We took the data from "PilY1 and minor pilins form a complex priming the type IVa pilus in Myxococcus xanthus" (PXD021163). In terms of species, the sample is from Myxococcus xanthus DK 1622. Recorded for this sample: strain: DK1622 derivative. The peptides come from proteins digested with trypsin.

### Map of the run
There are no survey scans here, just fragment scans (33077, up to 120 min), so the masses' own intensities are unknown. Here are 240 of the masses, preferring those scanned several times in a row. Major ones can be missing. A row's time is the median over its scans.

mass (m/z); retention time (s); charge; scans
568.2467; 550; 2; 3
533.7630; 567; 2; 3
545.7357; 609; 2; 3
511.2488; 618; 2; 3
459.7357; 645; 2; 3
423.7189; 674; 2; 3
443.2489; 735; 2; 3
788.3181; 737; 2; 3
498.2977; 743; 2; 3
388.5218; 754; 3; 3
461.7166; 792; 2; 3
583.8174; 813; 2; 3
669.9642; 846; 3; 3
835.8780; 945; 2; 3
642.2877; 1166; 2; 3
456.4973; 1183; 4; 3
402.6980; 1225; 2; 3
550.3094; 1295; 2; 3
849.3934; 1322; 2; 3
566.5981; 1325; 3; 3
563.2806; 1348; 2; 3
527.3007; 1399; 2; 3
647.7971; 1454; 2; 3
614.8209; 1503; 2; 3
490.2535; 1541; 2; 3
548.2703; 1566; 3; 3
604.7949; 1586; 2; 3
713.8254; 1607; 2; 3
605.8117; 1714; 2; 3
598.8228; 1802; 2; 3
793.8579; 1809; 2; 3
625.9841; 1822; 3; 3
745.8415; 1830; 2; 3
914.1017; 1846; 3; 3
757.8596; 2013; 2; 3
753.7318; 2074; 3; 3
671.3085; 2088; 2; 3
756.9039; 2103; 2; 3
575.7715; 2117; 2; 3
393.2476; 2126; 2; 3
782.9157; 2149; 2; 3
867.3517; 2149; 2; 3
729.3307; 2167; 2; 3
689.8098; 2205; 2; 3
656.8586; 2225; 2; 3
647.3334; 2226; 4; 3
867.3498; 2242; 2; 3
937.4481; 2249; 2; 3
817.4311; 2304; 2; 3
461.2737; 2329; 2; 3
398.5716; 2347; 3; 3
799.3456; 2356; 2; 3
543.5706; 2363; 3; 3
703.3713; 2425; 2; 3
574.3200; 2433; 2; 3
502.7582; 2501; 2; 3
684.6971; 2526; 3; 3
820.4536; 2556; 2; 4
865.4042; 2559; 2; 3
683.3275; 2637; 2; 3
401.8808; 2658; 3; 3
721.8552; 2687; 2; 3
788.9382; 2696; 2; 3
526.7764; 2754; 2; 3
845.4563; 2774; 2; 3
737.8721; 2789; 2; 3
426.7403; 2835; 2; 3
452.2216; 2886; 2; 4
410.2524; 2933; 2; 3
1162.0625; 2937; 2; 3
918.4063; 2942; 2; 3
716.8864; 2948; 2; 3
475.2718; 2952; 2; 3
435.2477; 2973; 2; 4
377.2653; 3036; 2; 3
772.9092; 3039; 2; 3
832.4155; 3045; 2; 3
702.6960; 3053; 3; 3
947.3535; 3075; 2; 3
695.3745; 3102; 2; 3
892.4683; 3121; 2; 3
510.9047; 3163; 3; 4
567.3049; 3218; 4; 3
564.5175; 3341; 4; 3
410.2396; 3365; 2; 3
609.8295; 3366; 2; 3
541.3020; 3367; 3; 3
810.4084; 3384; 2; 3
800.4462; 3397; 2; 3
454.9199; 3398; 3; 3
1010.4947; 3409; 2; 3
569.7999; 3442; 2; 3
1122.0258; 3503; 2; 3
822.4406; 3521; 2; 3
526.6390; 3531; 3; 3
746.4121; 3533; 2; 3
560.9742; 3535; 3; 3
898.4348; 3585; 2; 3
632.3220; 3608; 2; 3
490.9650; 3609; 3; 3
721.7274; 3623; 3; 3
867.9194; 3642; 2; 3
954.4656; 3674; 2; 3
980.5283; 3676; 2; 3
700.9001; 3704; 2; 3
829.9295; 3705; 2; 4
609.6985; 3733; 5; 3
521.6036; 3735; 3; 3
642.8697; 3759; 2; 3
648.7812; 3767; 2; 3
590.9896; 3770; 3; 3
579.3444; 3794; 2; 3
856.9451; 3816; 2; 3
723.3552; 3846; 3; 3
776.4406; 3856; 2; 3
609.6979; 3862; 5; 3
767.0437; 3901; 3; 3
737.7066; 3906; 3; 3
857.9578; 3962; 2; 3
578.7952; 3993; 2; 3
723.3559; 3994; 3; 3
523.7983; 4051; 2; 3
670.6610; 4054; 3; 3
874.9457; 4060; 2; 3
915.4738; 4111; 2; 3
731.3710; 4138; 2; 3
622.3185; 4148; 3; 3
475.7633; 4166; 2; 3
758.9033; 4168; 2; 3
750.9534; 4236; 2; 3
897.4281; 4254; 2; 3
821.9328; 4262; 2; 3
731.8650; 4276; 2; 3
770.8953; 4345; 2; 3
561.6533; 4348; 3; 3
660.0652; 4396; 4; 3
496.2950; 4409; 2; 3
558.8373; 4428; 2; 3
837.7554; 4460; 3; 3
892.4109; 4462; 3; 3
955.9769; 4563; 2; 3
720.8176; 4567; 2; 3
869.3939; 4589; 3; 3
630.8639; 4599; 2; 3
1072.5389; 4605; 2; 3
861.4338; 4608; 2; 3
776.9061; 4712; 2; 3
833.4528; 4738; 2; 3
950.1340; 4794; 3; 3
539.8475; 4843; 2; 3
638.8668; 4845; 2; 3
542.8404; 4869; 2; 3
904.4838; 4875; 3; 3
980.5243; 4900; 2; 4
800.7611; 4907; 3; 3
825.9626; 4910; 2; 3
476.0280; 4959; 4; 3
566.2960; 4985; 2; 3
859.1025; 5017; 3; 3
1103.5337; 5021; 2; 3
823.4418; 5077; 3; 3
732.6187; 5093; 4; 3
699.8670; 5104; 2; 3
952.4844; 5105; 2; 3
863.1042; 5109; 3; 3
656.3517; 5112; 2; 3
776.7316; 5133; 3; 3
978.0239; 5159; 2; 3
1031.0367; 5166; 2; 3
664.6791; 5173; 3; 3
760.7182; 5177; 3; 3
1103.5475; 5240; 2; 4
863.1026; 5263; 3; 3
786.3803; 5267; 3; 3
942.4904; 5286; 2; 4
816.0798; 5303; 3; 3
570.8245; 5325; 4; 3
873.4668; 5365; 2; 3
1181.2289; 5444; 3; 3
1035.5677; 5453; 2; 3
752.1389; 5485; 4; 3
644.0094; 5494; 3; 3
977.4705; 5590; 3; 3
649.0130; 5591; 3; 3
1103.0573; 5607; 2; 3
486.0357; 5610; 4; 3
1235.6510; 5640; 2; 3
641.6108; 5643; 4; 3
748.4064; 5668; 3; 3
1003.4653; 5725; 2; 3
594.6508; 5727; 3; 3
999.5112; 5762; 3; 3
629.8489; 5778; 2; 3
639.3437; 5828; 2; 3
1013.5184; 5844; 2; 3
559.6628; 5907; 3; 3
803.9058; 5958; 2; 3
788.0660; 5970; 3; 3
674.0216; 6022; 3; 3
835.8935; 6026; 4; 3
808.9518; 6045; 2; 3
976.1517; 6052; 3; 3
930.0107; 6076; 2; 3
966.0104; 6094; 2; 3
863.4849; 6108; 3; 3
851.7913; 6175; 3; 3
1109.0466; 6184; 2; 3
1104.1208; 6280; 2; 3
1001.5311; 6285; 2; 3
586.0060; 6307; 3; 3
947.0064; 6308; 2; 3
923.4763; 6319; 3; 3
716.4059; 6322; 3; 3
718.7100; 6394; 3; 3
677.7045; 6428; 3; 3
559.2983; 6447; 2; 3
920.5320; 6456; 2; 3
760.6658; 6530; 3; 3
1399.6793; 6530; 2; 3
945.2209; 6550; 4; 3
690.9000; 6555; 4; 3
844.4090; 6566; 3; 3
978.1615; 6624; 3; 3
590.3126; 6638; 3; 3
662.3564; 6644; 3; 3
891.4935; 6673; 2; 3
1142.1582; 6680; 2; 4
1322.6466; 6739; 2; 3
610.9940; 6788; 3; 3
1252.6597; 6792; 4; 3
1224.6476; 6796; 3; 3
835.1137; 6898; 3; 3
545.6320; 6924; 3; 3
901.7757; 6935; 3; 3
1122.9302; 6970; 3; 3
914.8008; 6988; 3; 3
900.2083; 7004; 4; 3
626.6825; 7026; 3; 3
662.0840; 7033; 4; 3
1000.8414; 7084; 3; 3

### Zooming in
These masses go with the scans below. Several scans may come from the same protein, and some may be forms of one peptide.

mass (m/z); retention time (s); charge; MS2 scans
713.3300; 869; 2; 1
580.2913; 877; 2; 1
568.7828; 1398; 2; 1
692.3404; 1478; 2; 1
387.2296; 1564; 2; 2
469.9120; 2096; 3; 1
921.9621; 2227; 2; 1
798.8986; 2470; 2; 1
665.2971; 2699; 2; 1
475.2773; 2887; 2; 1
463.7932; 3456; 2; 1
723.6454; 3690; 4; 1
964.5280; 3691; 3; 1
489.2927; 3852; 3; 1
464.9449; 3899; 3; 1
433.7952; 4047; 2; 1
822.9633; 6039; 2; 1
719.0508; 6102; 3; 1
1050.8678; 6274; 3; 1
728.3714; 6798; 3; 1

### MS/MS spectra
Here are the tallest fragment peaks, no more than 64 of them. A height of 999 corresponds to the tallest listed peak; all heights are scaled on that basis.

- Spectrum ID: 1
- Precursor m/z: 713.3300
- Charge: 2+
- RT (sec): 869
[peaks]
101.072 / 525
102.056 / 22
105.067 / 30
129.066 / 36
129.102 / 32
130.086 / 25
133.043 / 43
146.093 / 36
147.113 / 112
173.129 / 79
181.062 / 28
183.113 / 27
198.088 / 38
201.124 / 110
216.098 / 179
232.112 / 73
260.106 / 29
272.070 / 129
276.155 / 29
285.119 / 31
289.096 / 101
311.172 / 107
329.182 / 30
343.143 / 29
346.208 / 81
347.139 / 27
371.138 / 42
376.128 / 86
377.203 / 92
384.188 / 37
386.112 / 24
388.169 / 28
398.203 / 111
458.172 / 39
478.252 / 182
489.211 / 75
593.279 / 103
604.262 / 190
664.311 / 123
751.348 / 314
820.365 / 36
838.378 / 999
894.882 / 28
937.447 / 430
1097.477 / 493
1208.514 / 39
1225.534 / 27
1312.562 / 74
What it could be:
1) LSQC(cam)VSSADTTEK, confident
Fragment ions:
imm(Q) 101.072
imm(E) 102.056
y1-H2O 129.102
y1-NH3 130.086
imm(C(cam)) 133.043
y1 147.113
a2 173.129
b2-H2O 183.113
SQ-H2O internal 198.088
b2 201.124
SQ internal 216.098
C(cam)V-CO internal 232.112
C(cam)V internal 260.106
y2 276.155
QC(cam) internal 289.096
b3-H2O 311.172
b3 329.182
C(cam)VS internal 347.139
SQC(cam) internal 376.128
y3 377.203
y4 478.252
b4 489.211
y5 593.279
y11-H2O^2 604.262
y6 664.311
y7 751.348
y8-H2O 820.365
y8 838.378
y9 937.447
y10 1097.477
y11-NH3 1208.514
y11 1225.534
y12 1312.562

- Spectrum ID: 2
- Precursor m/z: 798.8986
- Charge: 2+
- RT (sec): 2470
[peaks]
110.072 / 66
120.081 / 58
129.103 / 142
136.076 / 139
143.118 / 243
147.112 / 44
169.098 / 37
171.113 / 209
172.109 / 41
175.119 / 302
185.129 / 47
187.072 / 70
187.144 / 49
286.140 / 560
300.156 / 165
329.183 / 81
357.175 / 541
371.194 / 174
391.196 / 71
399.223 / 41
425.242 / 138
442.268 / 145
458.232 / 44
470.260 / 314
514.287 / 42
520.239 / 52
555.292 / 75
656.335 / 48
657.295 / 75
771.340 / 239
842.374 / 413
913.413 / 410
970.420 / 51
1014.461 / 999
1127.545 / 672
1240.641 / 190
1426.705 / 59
What it could be:
1) AVDALLTAANHESER, probable
Fragment ions:
imm(H) 110.072
a2 143.118
b2 171.113
y1 175.119
AL internal 185.129
DA internal 187.072
b3 286.140
DAL internal 300.156
a4 329.183
b4 357.175
y3 391.196
VDAL internal 399.223
a5 442.268
b5 470.260
y4 520.239
y12^2 656.335
y5 657.295
y6 771.340
y7 842.374
y8 913.413
y9 1014.461
y10 1127.545
y11 1240.641
y13 1426.705

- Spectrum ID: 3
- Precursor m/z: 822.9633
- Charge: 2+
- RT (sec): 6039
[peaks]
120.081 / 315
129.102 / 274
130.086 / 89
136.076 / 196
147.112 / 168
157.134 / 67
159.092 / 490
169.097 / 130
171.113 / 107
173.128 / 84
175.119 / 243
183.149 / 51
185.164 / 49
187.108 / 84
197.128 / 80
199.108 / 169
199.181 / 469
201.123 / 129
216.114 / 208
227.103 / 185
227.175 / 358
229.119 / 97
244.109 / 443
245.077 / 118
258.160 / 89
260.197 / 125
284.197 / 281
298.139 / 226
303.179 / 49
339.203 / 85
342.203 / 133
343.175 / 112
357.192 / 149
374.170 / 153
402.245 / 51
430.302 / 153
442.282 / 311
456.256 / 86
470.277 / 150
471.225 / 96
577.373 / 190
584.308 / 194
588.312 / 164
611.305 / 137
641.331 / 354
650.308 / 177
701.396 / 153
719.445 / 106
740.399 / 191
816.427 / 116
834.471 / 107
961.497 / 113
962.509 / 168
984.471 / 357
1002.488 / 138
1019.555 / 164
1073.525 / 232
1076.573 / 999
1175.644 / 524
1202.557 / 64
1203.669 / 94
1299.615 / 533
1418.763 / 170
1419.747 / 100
What it could be:
1) LLGWVGGQDAAFGLLK, confident
Fragment ions:
imm(F) 120.081
y1-H2O 129.102
y1-NH3 130.086
y1 147.112
imm(W) 159.092
a2 199.181
b2 227.175
y2 260.197
b3 284.197
GWV internal 343.175
LGW internal 357.192
y4 430.302
a4 442.282
b4 470.277
y5 577.373
y7 719.445
y8 834.471
y10 1019.555
y11 1076.573
y12 1175.644

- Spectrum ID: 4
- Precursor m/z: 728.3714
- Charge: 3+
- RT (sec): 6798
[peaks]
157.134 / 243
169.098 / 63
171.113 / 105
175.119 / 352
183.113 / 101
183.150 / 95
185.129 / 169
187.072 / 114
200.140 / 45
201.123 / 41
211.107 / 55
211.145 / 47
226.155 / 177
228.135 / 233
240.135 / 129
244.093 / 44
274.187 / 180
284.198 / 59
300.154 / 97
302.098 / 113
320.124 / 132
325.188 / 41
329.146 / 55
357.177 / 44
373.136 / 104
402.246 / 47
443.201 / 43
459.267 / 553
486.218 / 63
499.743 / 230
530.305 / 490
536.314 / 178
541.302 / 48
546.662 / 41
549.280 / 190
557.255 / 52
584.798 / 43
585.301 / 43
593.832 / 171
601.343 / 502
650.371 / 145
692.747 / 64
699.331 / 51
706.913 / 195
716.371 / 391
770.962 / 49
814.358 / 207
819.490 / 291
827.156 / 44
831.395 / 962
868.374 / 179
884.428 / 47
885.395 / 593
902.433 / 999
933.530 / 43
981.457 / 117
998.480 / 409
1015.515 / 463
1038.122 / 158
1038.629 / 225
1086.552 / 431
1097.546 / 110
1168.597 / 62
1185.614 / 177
What it could be:
1) LNEEAAADAIVALADDAAGQVR, confident
Fragment ions:
AI-CO internal 157.134
VA internal 171.113
y1 175.119
AI internal 185.129
AD internal 187.072
a2 200.140
b2-NH3 211.107
b2 228.135
NE internal 244.093
y2 274.187
AIV internal 284.198
DAI internal 300.154
ADD internal 302.098
AAAD internal 329.146
b3 357.177
NEE internal 373.136
y3 402.246
y4 459.267
b4 486.218
y5 530.305
b5 557.255
y12-NH3^2 584.798
y12-NH3^2 M+1 585.301
y6 601.343
b7 699.331
y7 716.371
b8 814.358
y8 831.395
b9-NH3 868.374
y9-H2O 884.428
b9 885.395
y9 902.433
b10-NH3 981.457
b10 998.480
y10 1015.515
y11 1086.552
b11 1097.546
y12 1185.614

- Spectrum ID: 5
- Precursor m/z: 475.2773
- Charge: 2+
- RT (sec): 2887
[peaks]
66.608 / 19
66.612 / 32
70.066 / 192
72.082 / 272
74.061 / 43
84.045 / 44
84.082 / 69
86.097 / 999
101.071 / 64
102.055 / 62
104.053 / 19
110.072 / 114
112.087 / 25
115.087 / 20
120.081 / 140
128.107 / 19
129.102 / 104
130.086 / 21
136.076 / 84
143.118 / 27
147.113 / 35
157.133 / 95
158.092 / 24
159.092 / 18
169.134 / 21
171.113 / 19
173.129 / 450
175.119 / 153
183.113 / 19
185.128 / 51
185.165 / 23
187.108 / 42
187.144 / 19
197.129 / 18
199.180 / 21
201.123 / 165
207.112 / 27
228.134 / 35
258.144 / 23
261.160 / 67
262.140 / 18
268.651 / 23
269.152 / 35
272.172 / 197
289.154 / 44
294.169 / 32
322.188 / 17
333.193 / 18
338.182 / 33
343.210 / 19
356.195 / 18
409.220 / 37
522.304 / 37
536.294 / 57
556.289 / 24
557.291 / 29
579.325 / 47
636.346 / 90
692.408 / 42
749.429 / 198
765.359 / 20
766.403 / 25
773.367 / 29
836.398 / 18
What it could be:
1) TVLNLAYR, confident
Fragment ions:
imm(V) 72.082
a1 74.061
imm(L/I) 86.097
imm(R-NH3) 112.087
imm(Y) 136.076
LA-CO internal 157.133
y1-NH3 158.092
a2 173.129
y1 175.119
b2-H2O 183.113
LA internal 185.128
b2 201.123
LN internal 228.134
y2 338.182
y3 409.220
y4 522.304
y5 636.346
y6 749.429

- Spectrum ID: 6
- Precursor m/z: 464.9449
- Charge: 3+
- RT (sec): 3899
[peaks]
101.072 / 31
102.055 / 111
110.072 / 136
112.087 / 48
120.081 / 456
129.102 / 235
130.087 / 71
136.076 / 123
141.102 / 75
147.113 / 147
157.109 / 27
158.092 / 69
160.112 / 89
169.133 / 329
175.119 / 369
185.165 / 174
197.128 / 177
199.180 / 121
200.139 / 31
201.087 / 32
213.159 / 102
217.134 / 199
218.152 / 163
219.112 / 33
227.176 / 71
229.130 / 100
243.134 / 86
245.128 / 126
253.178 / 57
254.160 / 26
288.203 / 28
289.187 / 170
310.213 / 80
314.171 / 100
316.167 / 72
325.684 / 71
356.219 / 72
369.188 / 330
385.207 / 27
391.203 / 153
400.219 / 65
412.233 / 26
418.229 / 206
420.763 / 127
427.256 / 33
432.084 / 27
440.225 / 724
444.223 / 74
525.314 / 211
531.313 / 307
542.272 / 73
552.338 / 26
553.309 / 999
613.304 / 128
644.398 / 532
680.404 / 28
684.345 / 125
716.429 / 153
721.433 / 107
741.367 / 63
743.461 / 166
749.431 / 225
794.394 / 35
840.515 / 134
What it could be:
1) RPDALPVLLEAAK, confident
Fragment ions:
imm(E) 102.055
imm(R-NH3) 112.087
y1-H2O 129.102
y1-NH3 130.087
y1 147.113
PV-CO internal 169.133
VL-CO internal 185.165
PV internal 197.128
LL-CO internal 199.180
y2-H2O 200.139
EA internal 201.087
VL internal 213.159
y2 218.152
LL internal 227.176
LE internal 243.134
b2 254.160
y3 289.187
LPV internal 310.213
LEA internal 314.171
b6^2 325.684
LLE internal 356.219
b3 369.188
LEAA internal 385.207
y4-H2O 400.219
a4 412.233
y4 418.229
y8^2 420.763
LLEA internal 427.256
b4 440.225
a5 525.314
y5 531.313
PVLLE internal 552.338
b5 553.309
y6 644.398
a7 721.433
y7 743.461
b7 749.431
y8 840.515

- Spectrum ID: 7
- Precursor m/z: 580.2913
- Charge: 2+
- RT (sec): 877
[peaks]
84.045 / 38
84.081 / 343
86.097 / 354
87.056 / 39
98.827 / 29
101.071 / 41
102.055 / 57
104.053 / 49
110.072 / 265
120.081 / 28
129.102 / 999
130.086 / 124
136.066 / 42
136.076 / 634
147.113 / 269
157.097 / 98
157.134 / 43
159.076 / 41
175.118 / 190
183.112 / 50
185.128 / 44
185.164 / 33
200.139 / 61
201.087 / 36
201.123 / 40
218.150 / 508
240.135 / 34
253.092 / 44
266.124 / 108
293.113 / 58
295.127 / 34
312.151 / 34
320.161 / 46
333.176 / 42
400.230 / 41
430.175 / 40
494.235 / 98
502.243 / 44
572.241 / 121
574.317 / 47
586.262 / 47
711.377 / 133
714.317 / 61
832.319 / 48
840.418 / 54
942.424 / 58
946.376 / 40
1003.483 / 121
What it could be:
1) GVYEHQIDAK, confident
Fragment ions:
imm(E-H2O) 84.045
imm(K-NH3) 84.081
imm(L/I) 86.097
imm(Q) 101.071
imm(E) 102.055
imm(H) 110.072
a2 129.102
y1-NH3 130.086
imm(Y) 136.076
y1 147.113
b2 157.097
y2-H2O 200.139
y2-NH3 201.123
y2 218.150
HQ internal 266.124
YE internal 293.113
b3 320.161
y3 333.176
HQID internal 494.235
y8^2 502.243
y5 574.317
b5 586.262
y6 711.377
b6 714.317
y7 840.418
b8 942.424
y8 1003.483

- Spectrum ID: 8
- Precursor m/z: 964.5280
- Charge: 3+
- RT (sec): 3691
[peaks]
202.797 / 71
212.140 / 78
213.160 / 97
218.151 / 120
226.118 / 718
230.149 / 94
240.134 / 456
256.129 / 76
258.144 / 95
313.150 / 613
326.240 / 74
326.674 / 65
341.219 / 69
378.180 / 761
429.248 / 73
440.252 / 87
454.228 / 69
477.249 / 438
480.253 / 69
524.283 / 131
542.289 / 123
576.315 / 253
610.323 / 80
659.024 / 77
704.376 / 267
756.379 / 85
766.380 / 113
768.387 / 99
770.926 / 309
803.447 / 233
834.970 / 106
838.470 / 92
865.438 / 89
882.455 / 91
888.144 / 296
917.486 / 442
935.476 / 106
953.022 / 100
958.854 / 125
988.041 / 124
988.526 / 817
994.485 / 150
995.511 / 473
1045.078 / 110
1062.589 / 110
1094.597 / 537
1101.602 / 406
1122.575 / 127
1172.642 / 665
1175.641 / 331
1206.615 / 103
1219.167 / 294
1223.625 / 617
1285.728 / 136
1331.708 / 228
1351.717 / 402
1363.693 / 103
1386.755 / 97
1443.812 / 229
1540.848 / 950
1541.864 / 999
What it could be:
1) KTPQSPEGGIVEKPGTIALANVQVVC(cam)AK, confident
Fragment ions:
b2-H2O 212.140
IV internal 213.160
y2 218.151
PQ internal 226.118
b2 230.149
EK-H2O internal 240.134
PGT internal 256.129
EK internal 258.144
PQS internal 313.150
y3 378.180
PGTIA internal 440.252
PEGGI internal 454.228
y4 477.249
b5-H2O 524.283
b5 542.289
y5 576.315
y6 704.376
b7 768.387
y15^2 770.926
y7 803.447
y16^2 834.970
y26^3 888.144
y8 917.486
precursor-NH3^3 958.854
b20^2 988.041
y9 988.526
b10 995.511
b21^2 1045.078
y21^2 1062.589
b11 1094.597
y10 1101.602
y11 1172.642
y23^2 1175.641
b12-NH3 1206.615
y24^2 1219.167
b12 1223.625
y12 1285.728
y26^2 1331.708
b13 1351.717
y13 1386.755
y14 1443.812
y15 1540.848
y15 M+1 1541.864

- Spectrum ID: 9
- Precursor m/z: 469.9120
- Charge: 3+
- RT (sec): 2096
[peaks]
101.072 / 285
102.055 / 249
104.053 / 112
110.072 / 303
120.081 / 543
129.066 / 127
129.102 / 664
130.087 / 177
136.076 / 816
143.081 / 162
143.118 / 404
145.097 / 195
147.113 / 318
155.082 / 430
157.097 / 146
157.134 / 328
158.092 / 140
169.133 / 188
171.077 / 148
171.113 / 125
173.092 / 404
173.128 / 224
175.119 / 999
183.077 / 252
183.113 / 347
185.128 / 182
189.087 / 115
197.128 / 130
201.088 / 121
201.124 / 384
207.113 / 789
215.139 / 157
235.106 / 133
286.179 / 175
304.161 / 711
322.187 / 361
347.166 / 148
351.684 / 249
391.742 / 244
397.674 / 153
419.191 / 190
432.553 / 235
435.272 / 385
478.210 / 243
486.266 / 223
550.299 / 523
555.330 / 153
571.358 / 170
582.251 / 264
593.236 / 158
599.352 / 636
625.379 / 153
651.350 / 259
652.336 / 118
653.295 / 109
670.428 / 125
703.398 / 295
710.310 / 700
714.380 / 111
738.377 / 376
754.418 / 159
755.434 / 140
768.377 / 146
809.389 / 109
What it could be:
1) LRDTLVGAYDER, confident
Fragment ions:
imm(E) 102.055
imm(Y) 136.076
y1-NH3 158.092
y1 175.119
y2 304.161
y3 419.191
b4 486.266
a5 571.358
y4 582.251
b5 599.352
y5 653.295
y6 710.310
b7 755.434
y7 809.389

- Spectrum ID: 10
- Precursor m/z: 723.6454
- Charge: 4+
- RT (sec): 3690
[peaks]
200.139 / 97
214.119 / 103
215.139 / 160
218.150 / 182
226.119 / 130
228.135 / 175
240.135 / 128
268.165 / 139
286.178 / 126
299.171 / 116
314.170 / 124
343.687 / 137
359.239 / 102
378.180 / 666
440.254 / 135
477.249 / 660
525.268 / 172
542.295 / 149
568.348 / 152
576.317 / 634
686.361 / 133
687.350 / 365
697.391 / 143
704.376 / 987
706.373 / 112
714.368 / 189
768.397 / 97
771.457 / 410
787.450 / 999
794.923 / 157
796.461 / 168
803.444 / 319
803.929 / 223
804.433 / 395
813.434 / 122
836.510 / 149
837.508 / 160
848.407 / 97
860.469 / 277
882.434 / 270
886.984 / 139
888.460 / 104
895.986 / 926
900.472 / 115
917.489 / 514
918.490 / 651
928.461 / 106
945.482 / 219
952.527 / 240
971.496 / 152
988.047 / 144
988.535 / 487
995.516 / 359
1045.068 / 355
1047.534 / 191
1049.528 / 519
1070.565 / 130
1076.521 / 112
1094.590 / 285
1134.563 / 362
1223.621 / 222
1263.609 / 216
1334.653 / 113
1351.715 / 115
Same neutral mass as scan 8, at another charge and at about the same time. The peaks in common include scan 8's b21^2, y2, y3, y4, y5, y6, y7 and y8.
What it could be:
1) KTPQSPEGGIVEKPGTIALANVQVVC(cam)AK, confident
Fragment ions:
y2-H2O 200.139
NV internal 214.119
TI internal 215.139
y2 218.150
PQ internal 226.119
b4^2 228.135
TIA-H2O internal 268.165
TIA internal 286.178
LAN internal 299.171
y3 378.180
PGTIA internal 440.254
y4 477.249
b5-NH3 525.268
b5 542.295
y5 576.317
y6-NH3 687.350
y6 704.376
b7 768.397
b16-H2O^2 794.923
y7 803.444
b16^2 803.929
b16^2 M+1 804.433
b17^2 860.469
b9 882.434
b18-H2O^2 886.984
b18^2 895.986
y8 917.489
b19^2 952.527
y9-NH3 971.496
b20^2 988.047
b10 995.516
b21^2 1045.068
b11 1094.590
b12 1223.621
b13 1351.715
Probable second peptide in the scan: IAESEM(ox)PALMAIR, charge 2, m/z 724.37; its peaks: b3 314.170, y3 359.239, y7 771.457, y8 918.490, y9 1047.534, y10 1134.563, y11 1263.609, y12 1334.653

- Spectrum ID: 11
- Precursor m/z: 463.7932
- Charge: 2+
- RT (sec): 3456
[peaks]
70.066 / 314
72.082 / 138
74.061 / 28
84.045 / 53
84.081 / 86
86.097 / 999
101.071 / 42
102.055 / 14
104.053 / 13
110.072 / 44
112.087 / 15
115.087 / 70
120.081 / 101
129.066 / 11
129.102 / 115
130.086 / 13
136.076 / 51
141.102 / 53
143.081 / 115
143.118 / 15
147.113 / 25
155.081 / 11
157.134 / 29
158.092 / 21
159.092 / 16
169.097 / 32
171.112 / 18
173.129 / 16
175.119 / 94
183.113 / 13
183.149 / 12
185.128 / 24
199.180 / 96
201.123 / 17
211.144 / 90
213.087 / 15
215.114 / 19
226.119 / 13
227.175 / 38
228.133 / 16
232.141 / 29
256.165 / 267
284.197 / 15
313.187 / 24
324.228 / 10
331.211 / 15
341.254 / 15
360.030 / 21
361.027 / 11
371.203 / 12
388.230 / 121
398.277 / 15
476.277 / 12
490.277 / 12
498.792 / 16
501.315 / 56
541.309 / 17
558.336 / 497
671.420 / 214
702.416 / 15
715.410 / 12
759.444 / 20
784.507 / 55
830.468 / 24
What it could be:
1) AALLGLGVGR, confident
Fragment ions:
imm(V) 72.082
imm(L/I) 86.097
imm(R-NH3) 112.087
a2 115.087
b2 143.081
LG-CO internal 143.118
AL-CO internal 157.134
y1-NH3 158.092
LG internal 171.112
y1 175.119
AL internal 185.128
LL-CO internal 199.180
y2-NH3 215.114
LL internal 227.175
GLG internal 228.133
y2 232.141
b3 256.165
LLG internal 284.197
y3 331.211
y4-NH3 371.203
y4 388.230
y5 501.315
y6-NH3 541.309
y6 558.336
y7 671.420
y8 784.507

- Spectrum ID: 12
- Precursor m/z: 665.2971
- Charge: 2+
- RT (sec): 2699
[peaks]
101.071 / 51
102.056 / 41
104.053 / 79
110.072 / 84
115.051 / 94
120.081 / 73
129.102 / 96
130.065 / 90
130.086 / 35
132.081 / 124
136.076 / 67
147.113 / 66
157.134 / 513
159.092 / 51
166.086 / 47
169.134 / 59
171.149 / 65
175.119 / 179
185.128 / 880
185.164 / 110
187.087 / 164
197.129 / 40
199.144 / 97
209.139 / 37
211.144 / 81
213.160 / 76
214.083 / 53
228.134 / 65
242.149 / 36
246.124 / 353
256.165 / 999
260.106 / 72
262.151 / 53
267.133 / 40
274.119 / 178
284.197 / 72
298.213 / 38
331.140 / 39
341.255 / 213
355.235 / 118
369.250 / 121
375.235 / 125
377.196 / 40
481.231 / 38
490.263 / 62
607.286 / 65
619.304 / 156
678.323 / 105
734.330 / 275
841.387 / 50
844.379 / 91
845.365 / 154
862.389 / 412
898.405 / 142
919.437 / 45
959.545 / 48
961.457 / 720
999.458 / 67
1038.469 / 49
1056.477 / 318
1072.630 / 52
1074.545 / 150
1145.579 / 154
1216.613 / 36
What it could be:
1) SWGTGYATEMAR, confident
Fragment ions:
imm(E) 102.056
imm(M) 104.053
imm(Y) 136.076
imm(W) 159.092
y1 175.119
a2 246.124
b2 274.119
b3 331.140
y3 377.196
y5 607.286
y6 678.323
y7 841.387
y8 898.405
y9 999.458
y10-H2O 1038.469
y10 1056.477
Probable second peptide in the scan: LAAIVQDEDLSR, charge 2, m/z 665.35; its peaks: b2 185.128, b3 256.165, y2 262.151, b4 369.250, y3 375.235, y4 490.263, y5 619.304, y6 734.330, y7 862.389, y8 961.457, y9 1074.545, y10 1145.579, y11 1216.613

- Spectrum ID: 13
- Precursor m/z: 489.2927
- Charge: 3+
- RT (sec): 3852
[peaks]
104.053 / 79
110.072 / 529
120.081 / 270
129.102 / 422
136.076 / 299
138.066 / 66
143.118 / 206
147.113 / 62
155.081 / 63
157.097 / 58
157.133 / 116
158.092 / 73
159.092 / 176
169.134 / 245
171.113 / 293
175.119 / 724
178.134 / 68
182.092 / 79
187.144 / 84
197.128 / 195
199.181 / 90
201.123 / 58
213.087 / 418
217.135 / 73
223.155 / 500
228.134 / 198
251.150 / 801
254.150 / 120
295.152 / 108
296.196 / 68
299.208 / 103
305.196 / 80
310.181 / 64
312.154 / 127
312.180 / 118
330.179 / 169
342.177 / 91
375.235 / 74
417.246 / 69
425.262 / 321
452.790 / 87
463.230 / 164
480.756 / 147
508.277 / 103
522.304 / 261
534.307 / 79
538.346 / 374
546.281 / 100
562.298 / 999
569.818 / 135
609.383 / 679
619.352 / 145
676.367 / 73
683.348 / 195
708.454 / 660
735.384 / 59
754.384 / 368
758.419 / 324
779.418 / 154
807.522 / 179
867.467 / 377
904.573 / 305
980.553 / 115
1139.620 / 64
What it could be:
1) HLPDVPVVAIIHR, confident
Fragment ions:
imm(H) 110.072
y1-NH3 158.092
VP-CO internal 169.134
y1 175.119
VP internal 197.128
PD internal 213.087
a2 223.155
b2 251.150
y2-NH3 295.152
VPV internal 296.196
y5^2 305.196
PDV internal 312.154
y2 312.180
b6^2 330.179
y3 425.262
y8^2 452.790
b4 463.230
PDVPV internal 508.277
a5 534.307
y4 538.346
b5 562.298
y5 609.383
y6 708.454
b7 758.419
y7 807.522
y8 904.573
Probable second peptide in the scan: LGGVGTILAHEIER, charge 3, m/z 488.94; its peaks: b2 171.113, b3 228.134, y3 417.246, y5 683.348, y6 754.384, y7 867.467, y8 980.553

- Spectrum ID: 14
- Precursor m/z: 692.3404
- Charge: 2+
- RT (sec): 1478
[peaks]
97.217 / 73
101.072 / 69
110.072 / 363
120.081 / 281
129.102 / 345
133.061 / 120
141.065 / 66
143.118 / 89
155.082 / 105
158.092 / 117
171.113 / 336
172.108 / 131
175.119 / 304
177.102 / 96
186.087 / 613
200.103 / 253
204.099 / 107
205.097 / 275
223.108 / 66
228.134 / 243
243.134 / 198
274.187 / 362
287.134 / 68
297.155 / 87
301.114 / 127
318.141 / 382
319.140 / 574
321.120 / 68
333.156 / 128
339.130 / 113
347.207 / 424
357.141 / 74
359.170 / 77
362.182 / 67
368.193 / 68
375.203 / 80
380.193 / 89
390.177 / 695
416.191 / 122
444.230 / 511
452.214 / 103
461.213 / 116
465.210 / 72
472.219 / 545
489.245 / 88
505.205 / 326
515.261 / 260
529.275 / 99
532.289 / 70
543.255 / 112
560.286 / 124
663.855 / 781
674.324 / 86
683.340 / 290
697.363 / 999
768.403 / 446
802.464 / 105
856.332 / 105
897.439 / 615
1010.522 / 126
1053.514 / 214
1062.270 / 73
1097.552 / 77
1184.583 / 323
What it could be:
1) QASSLEAPAPGAER, probable
Fragment ions:
a1 101.072
y1-NH3 158.092
a2 172.108
y1 175.119
b2 200.103
b3 287.134
APGA internal 297.155
b4-NH3 357.141
y3 375.203
y5 529.275
precursor-H2O^2 683.340
y7 697.363
y8 768.403
y9 897.439
y10 1010.522
y11 1097.552
y12 1184.583

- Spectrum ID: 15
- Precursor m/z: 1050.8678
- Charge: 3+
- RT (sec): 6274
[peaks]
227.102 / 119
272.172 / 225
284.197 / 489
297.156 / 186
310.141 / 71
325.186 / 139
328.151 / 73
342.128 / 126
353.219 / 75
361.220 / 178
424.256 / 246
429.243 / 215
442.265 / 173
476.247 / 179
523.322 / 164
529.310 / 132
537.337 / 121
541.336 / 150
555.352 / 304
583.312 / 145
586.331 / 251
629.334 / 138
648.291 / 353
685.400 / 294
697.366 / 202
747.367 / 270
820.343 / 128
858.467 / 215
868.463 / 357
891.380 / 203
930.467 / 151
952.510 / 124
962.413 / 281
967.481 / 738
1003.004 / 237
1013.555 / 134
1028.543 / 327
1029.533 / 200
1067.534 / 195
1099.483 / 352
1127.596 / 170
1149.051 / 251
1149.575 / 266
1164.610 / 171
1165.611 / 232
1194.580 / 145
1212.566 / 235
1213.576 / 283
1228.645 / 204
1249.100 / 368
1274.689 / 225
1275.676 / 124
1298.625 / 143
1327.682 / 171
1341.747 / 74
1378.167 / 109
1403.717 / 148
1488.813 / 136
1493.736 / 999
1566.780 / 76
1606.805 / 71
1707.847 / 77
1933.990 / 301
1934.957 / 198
What it could be:
1) LVALSAVAEYEAPETLPALLHAAGDGDDSVR, confident
Fragment ions:
PE internal 227.102
b3 284.197
PET-H2O internal 310.141
PET internal 328.151
y3 361.220
y4 476.247
b6-H2O 537.337
b6 555.352
y6 648.291
y15^2 747.367
y8 820.343
y9 891.380
y10 962.413
y19^2 967.481
y20^2 1003.004
y21^2 1067.534
y11 1099.483
y22^2 1149.051
y12 1212.566
y23^2 1213.576
y24^2 1249.100
y25^2 1298.625
y15 1493.736
y16 1606.805
y17 1707.847
y19 1933.990

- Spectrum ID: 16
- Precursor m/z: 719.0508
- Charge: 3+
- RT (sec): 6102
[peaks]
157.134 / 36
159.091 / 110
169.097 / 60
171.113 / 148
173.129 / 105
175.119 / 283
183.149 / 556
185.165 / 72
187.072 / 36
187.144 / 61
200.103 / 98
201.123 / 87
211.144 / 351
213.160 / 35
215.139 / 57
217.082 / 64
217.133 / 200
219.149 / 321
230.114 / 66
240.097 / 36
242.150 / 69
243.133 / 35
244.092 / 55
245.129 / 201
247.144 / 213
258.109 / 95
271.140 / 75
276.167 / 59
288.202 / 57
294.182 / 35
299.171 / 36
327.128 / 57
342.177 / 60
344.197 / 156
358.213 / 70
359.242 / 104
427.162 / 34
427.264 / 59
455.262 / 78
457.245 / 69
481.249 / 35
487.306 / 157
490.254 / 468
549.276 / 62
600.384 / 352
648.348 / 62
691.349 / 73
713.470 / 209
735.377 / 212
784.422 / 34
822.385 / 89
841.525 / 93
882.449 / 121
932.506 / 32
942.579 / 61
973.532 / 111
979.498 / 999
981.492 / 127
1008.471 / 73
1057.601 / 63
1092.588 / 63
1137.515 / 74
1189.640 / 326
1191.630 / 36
What it could be:
1) AAAGALSELGADADTQILQALR, confident
Fragment ions:
y1 175.119
b4 271.140
y2 288.202
b5 342.177
y3 359.242
a6 427.264
b6 455.262
y4 487.306
y5 600.384
y6 713.470
b9 784.422
y7 841.525
y8 942.579
y9 1057.601

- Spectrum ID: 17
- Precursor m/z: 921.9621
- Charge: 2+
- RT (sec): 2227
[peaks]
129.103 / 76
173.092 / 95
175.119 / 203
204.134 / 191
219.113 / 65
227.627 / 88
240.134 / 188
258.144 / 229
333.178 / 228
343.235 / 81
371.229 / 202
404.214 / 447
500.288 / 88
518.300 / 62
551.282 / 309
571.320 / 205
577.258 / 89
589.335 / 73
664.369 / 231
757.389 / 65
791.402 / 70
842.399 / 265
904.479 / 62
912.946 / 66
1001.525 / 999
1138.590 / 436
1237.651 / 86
What it could be:
1) TAASSTSVHPLTLSAEDR, probable
Fragment ions:
b2 173.092
y1 175.119
y5 577.258
y7 791.402
b9 842.399
y8 904.479
precursor-H2O^2 912.946
y9 1001.525
y10 1138.590
y11 1237.651

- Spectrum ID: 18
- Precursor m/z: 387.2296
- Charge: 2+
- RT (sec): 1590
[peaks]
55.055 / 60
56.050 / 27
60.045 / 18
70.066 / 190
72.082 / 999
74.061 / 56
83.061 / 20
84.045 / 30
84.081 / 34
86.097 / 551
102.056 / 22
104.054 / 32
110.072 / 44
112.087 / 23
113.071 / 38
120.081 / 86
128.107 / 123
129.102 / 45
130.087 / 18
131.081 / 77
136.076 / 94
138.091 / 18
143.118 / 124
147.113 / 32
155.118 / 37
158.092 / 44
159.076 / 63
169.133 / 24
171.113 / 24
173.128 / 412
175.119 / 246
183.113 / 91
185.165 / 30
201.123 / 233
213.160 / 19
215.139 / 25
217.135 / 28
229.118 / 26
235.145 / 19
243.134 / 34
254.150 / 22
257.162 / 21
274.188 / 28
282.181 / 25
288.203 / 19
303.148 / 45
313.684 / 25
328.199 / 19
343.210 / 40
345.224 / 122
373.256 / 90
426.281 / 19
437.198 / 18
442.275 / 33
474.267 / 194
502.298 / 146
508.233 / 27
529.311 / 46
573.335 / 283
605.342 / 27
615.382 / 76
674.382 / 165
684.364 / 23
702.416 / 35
What it could be:
1) VTVEGLR, confident
Fragment ions:
imm(V) 72.082
imm(T) 74.061
imm(E-H2O) 84.045
imm(L/I) 86.097
imm(E) 102.056
imm(R-NH3) 112.087
GL-CO internal 143.118
y1-NH3 158.092
GL internal 171.113
a2 173.128
y1 175.119
b2-H2O 183.113
b2 201.123
VE internal 229.118
b3-H2O 282.181
y2 288.203
y3-NH3 328.199
y3 345.224
y4 474.267
y5 573.335
y6 674.382

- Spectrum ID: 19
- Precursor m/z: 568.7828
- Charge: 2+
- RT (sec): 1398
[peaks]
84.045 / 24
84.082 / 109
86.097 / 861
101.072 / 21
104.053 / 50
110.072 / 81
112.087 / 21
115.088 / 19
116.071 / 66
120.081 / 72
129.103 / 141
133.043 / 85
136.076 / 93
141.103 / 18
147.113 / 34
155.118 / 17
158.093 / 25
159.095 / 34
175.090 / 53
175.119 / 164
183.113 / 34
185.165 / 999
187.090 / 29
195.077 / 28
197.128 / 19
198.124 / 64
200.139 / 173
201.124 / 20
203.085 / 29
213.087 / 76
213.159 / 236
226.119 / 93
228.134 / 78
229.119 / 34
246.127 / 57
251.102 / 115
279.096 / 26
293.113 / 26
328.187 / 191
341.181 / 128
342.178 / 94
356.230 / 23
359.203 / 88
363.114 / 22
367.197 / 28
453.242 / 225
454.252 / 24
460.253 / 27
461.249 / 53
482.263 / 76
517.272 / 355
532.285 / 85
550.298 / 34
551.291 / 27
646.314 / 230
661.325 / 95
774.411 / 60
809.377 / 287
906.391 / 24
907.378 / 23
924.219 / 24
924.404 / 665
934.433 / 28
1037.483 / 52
What it could be:
1) VIDYEGTPSR, confident
Fragment ions:
imm(E-H2O) 84.045
imm(L/I) 86.097
imm(R-NH3) 112.087
imm(Y) 136.076
y1-NH3 158.093
y1 175.119
a2 185.165
ID-CO internal 201.124
b2 213.159
ID internal 229.119
DY-CO internal 251.102
DY internal 279.096
YE internal 293.113
b3 328.187
y3-NH3 342.178
y3 359.203
y4 460.253
y5 517.272
y6 646.314
y7 809.377
y8-H2O 906.391
y8-NH3 907.378
y8 924.404
y9 1037.483

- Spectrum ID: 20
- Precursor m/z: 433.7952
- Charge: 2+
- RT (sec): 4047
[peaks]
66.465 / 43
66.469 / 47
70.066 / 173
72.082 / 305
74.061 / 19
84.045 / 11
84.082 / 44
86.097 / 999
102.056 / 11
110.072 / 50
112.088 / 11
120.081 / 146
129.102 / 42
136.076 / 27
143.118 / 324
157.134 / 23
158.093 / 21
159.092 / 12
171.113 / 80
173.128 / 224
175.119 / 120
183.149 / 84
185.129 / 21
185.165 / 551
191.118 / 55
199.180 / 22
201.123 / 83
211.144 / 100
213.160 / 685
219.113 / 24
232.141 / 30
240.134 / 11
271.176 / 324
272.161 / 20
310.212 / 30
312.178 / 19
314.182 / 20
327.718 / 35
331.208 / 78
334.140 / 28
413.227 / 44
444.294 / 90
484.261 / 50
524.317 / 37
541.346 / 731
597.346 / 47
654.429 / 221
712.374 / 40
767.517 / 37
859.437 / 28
What it could be:
1) VLLPLVGR, confident
Fragment ions:
imm(P) 70.066
imm(V) 72.082
imm(L/I) 86.097
imm(R-NH3) 112.088
y1-NH3 158.093
y1 175.119
LP-CO internal 183.149
a2 185.165
LP internal 211.144
b2 213.160
y2 232.141
y5^2 271.176
PLV internal 310.212
y3-NH3 314.182
y6^2 327.718
y3 331.208
y4 444.294
y5-NH3 524.317
y5 541.346
y6 654.429
y7 767.517
Probable second peptide in the scan: GLSIAFDLATHR, charge 3, m/z 434.24; its peaks: b2 171.113, y2 312.178, y3 413.227, y4 484.261, y5 597.346, y6 712.374, y7 859.437

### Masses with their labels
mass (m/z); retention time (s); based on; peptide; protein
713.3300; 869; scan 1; LSQC(cam)VSSADTTEK; PBS lyase HEAT-like repeat protein (Q1CWZ7)
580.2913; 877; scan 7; GVYEHQIDAK; mraZ
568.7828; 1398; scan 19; VIDYEGTPSR; Acetyltransferase, GNAT family (Q1D583)
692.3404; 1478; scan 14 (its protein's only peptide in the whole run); QASSLEAPAPGAER; RNA polymerase sigma-70 factor, ECF subfamily (Q1D3E5) (rests on one peptide)
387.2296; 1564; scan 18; VTVEGLR; rplX
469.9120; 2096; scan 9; LRDTLVGAYDER; mraZ
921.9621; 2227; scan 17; TAASSTSVHPLTLSAEDR; PBS lyase HEAT-like repeat protein (Q1CWZ7)
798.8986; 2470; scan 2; AVDALLTAANHESER; PBS lyase HEAT-like repeat protein (Q1CWZ7)
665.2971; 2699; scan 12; SWGTGYATEMAR; Acetyltransferase, GNAT family (Q1D583)
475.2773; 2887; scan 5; TVLNLAYR; Acetyltransferase, GNAT family (Q1D583)
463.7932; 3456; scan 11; AALLGLGVGR; PBS lyase HEAT-like repeat protein (Q1CWZ7)
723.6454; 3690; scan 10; KTPQSPEGGIVEKPGTIALANVQVVC(cam)AK; rplX
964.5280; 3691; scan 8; KTPQSPEGGIVEKPGTIALANVQVVC(cam)AK; rplX
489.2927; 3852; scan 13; HLPDVPVVAIIHR; Acetyltransferase, GNAT family (Q1D583)
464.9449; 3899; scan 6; RPDALPVLLEAAK; PBS lyase HEAT-like repeat protein (Q1CWZ7)
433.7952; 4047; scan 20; VLLPLVGR; PBS lyase HEAT-like repeat protein (Q1CWZ7)
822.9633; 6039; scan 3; LLGWVGGQDAAFGLLK; PBS lyase HEAT-like repeat protein (Q1CWZ7)
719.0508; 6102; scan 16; AAAGALSELGADADTQILQALR; PBS lyase HEAT-like repeat protein (Q1CWZ7)
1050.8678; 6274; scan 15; LVALSAVAEYEAPETLPALLHAAGDGDDSVR; PBS lyase HEAT-like repeat protein (Q1CWZ7)
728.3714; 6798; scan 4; LNEEAAADAIVALADDAAGQVR; PBS lyase HEAT-like repeat protein (Q1CWZ7)

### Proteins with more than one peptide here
- Scans 1, 2, 3, 4, 6, 11, 15, 16, 17 and 20: 10 peptides of PBS lyase HEAT-like repeat protein (MXAN_6961, Q1CWZ7). These scans cover residues 2-19, 275-287, 293-308, 320-341, 350-357, 485-499, 543-564, 597-619 and 627-657 of its 788 residues.
- Scans 5, 12, 13 and 19: 4 peptides of Acetyltransferase, GNAT family (MXAN_4010, Q1D583). These scans cover residues 98-105, 110-121, 130-142 and 161-170 of its 177 residues.
- Scans 7 and 9: 2 peptides of Transcriptional regulator MraZ (mraZ, Q1D0S0). These scans cover residues 4-13 and 22-33 of its 150 residues.
- Scans 8, 10 and 18: 2 peptides of Large ribosomal subunit protein uL24 (rplX, Q1D764). These scans cover residues 40-46 and 54-81 of its 111 residues.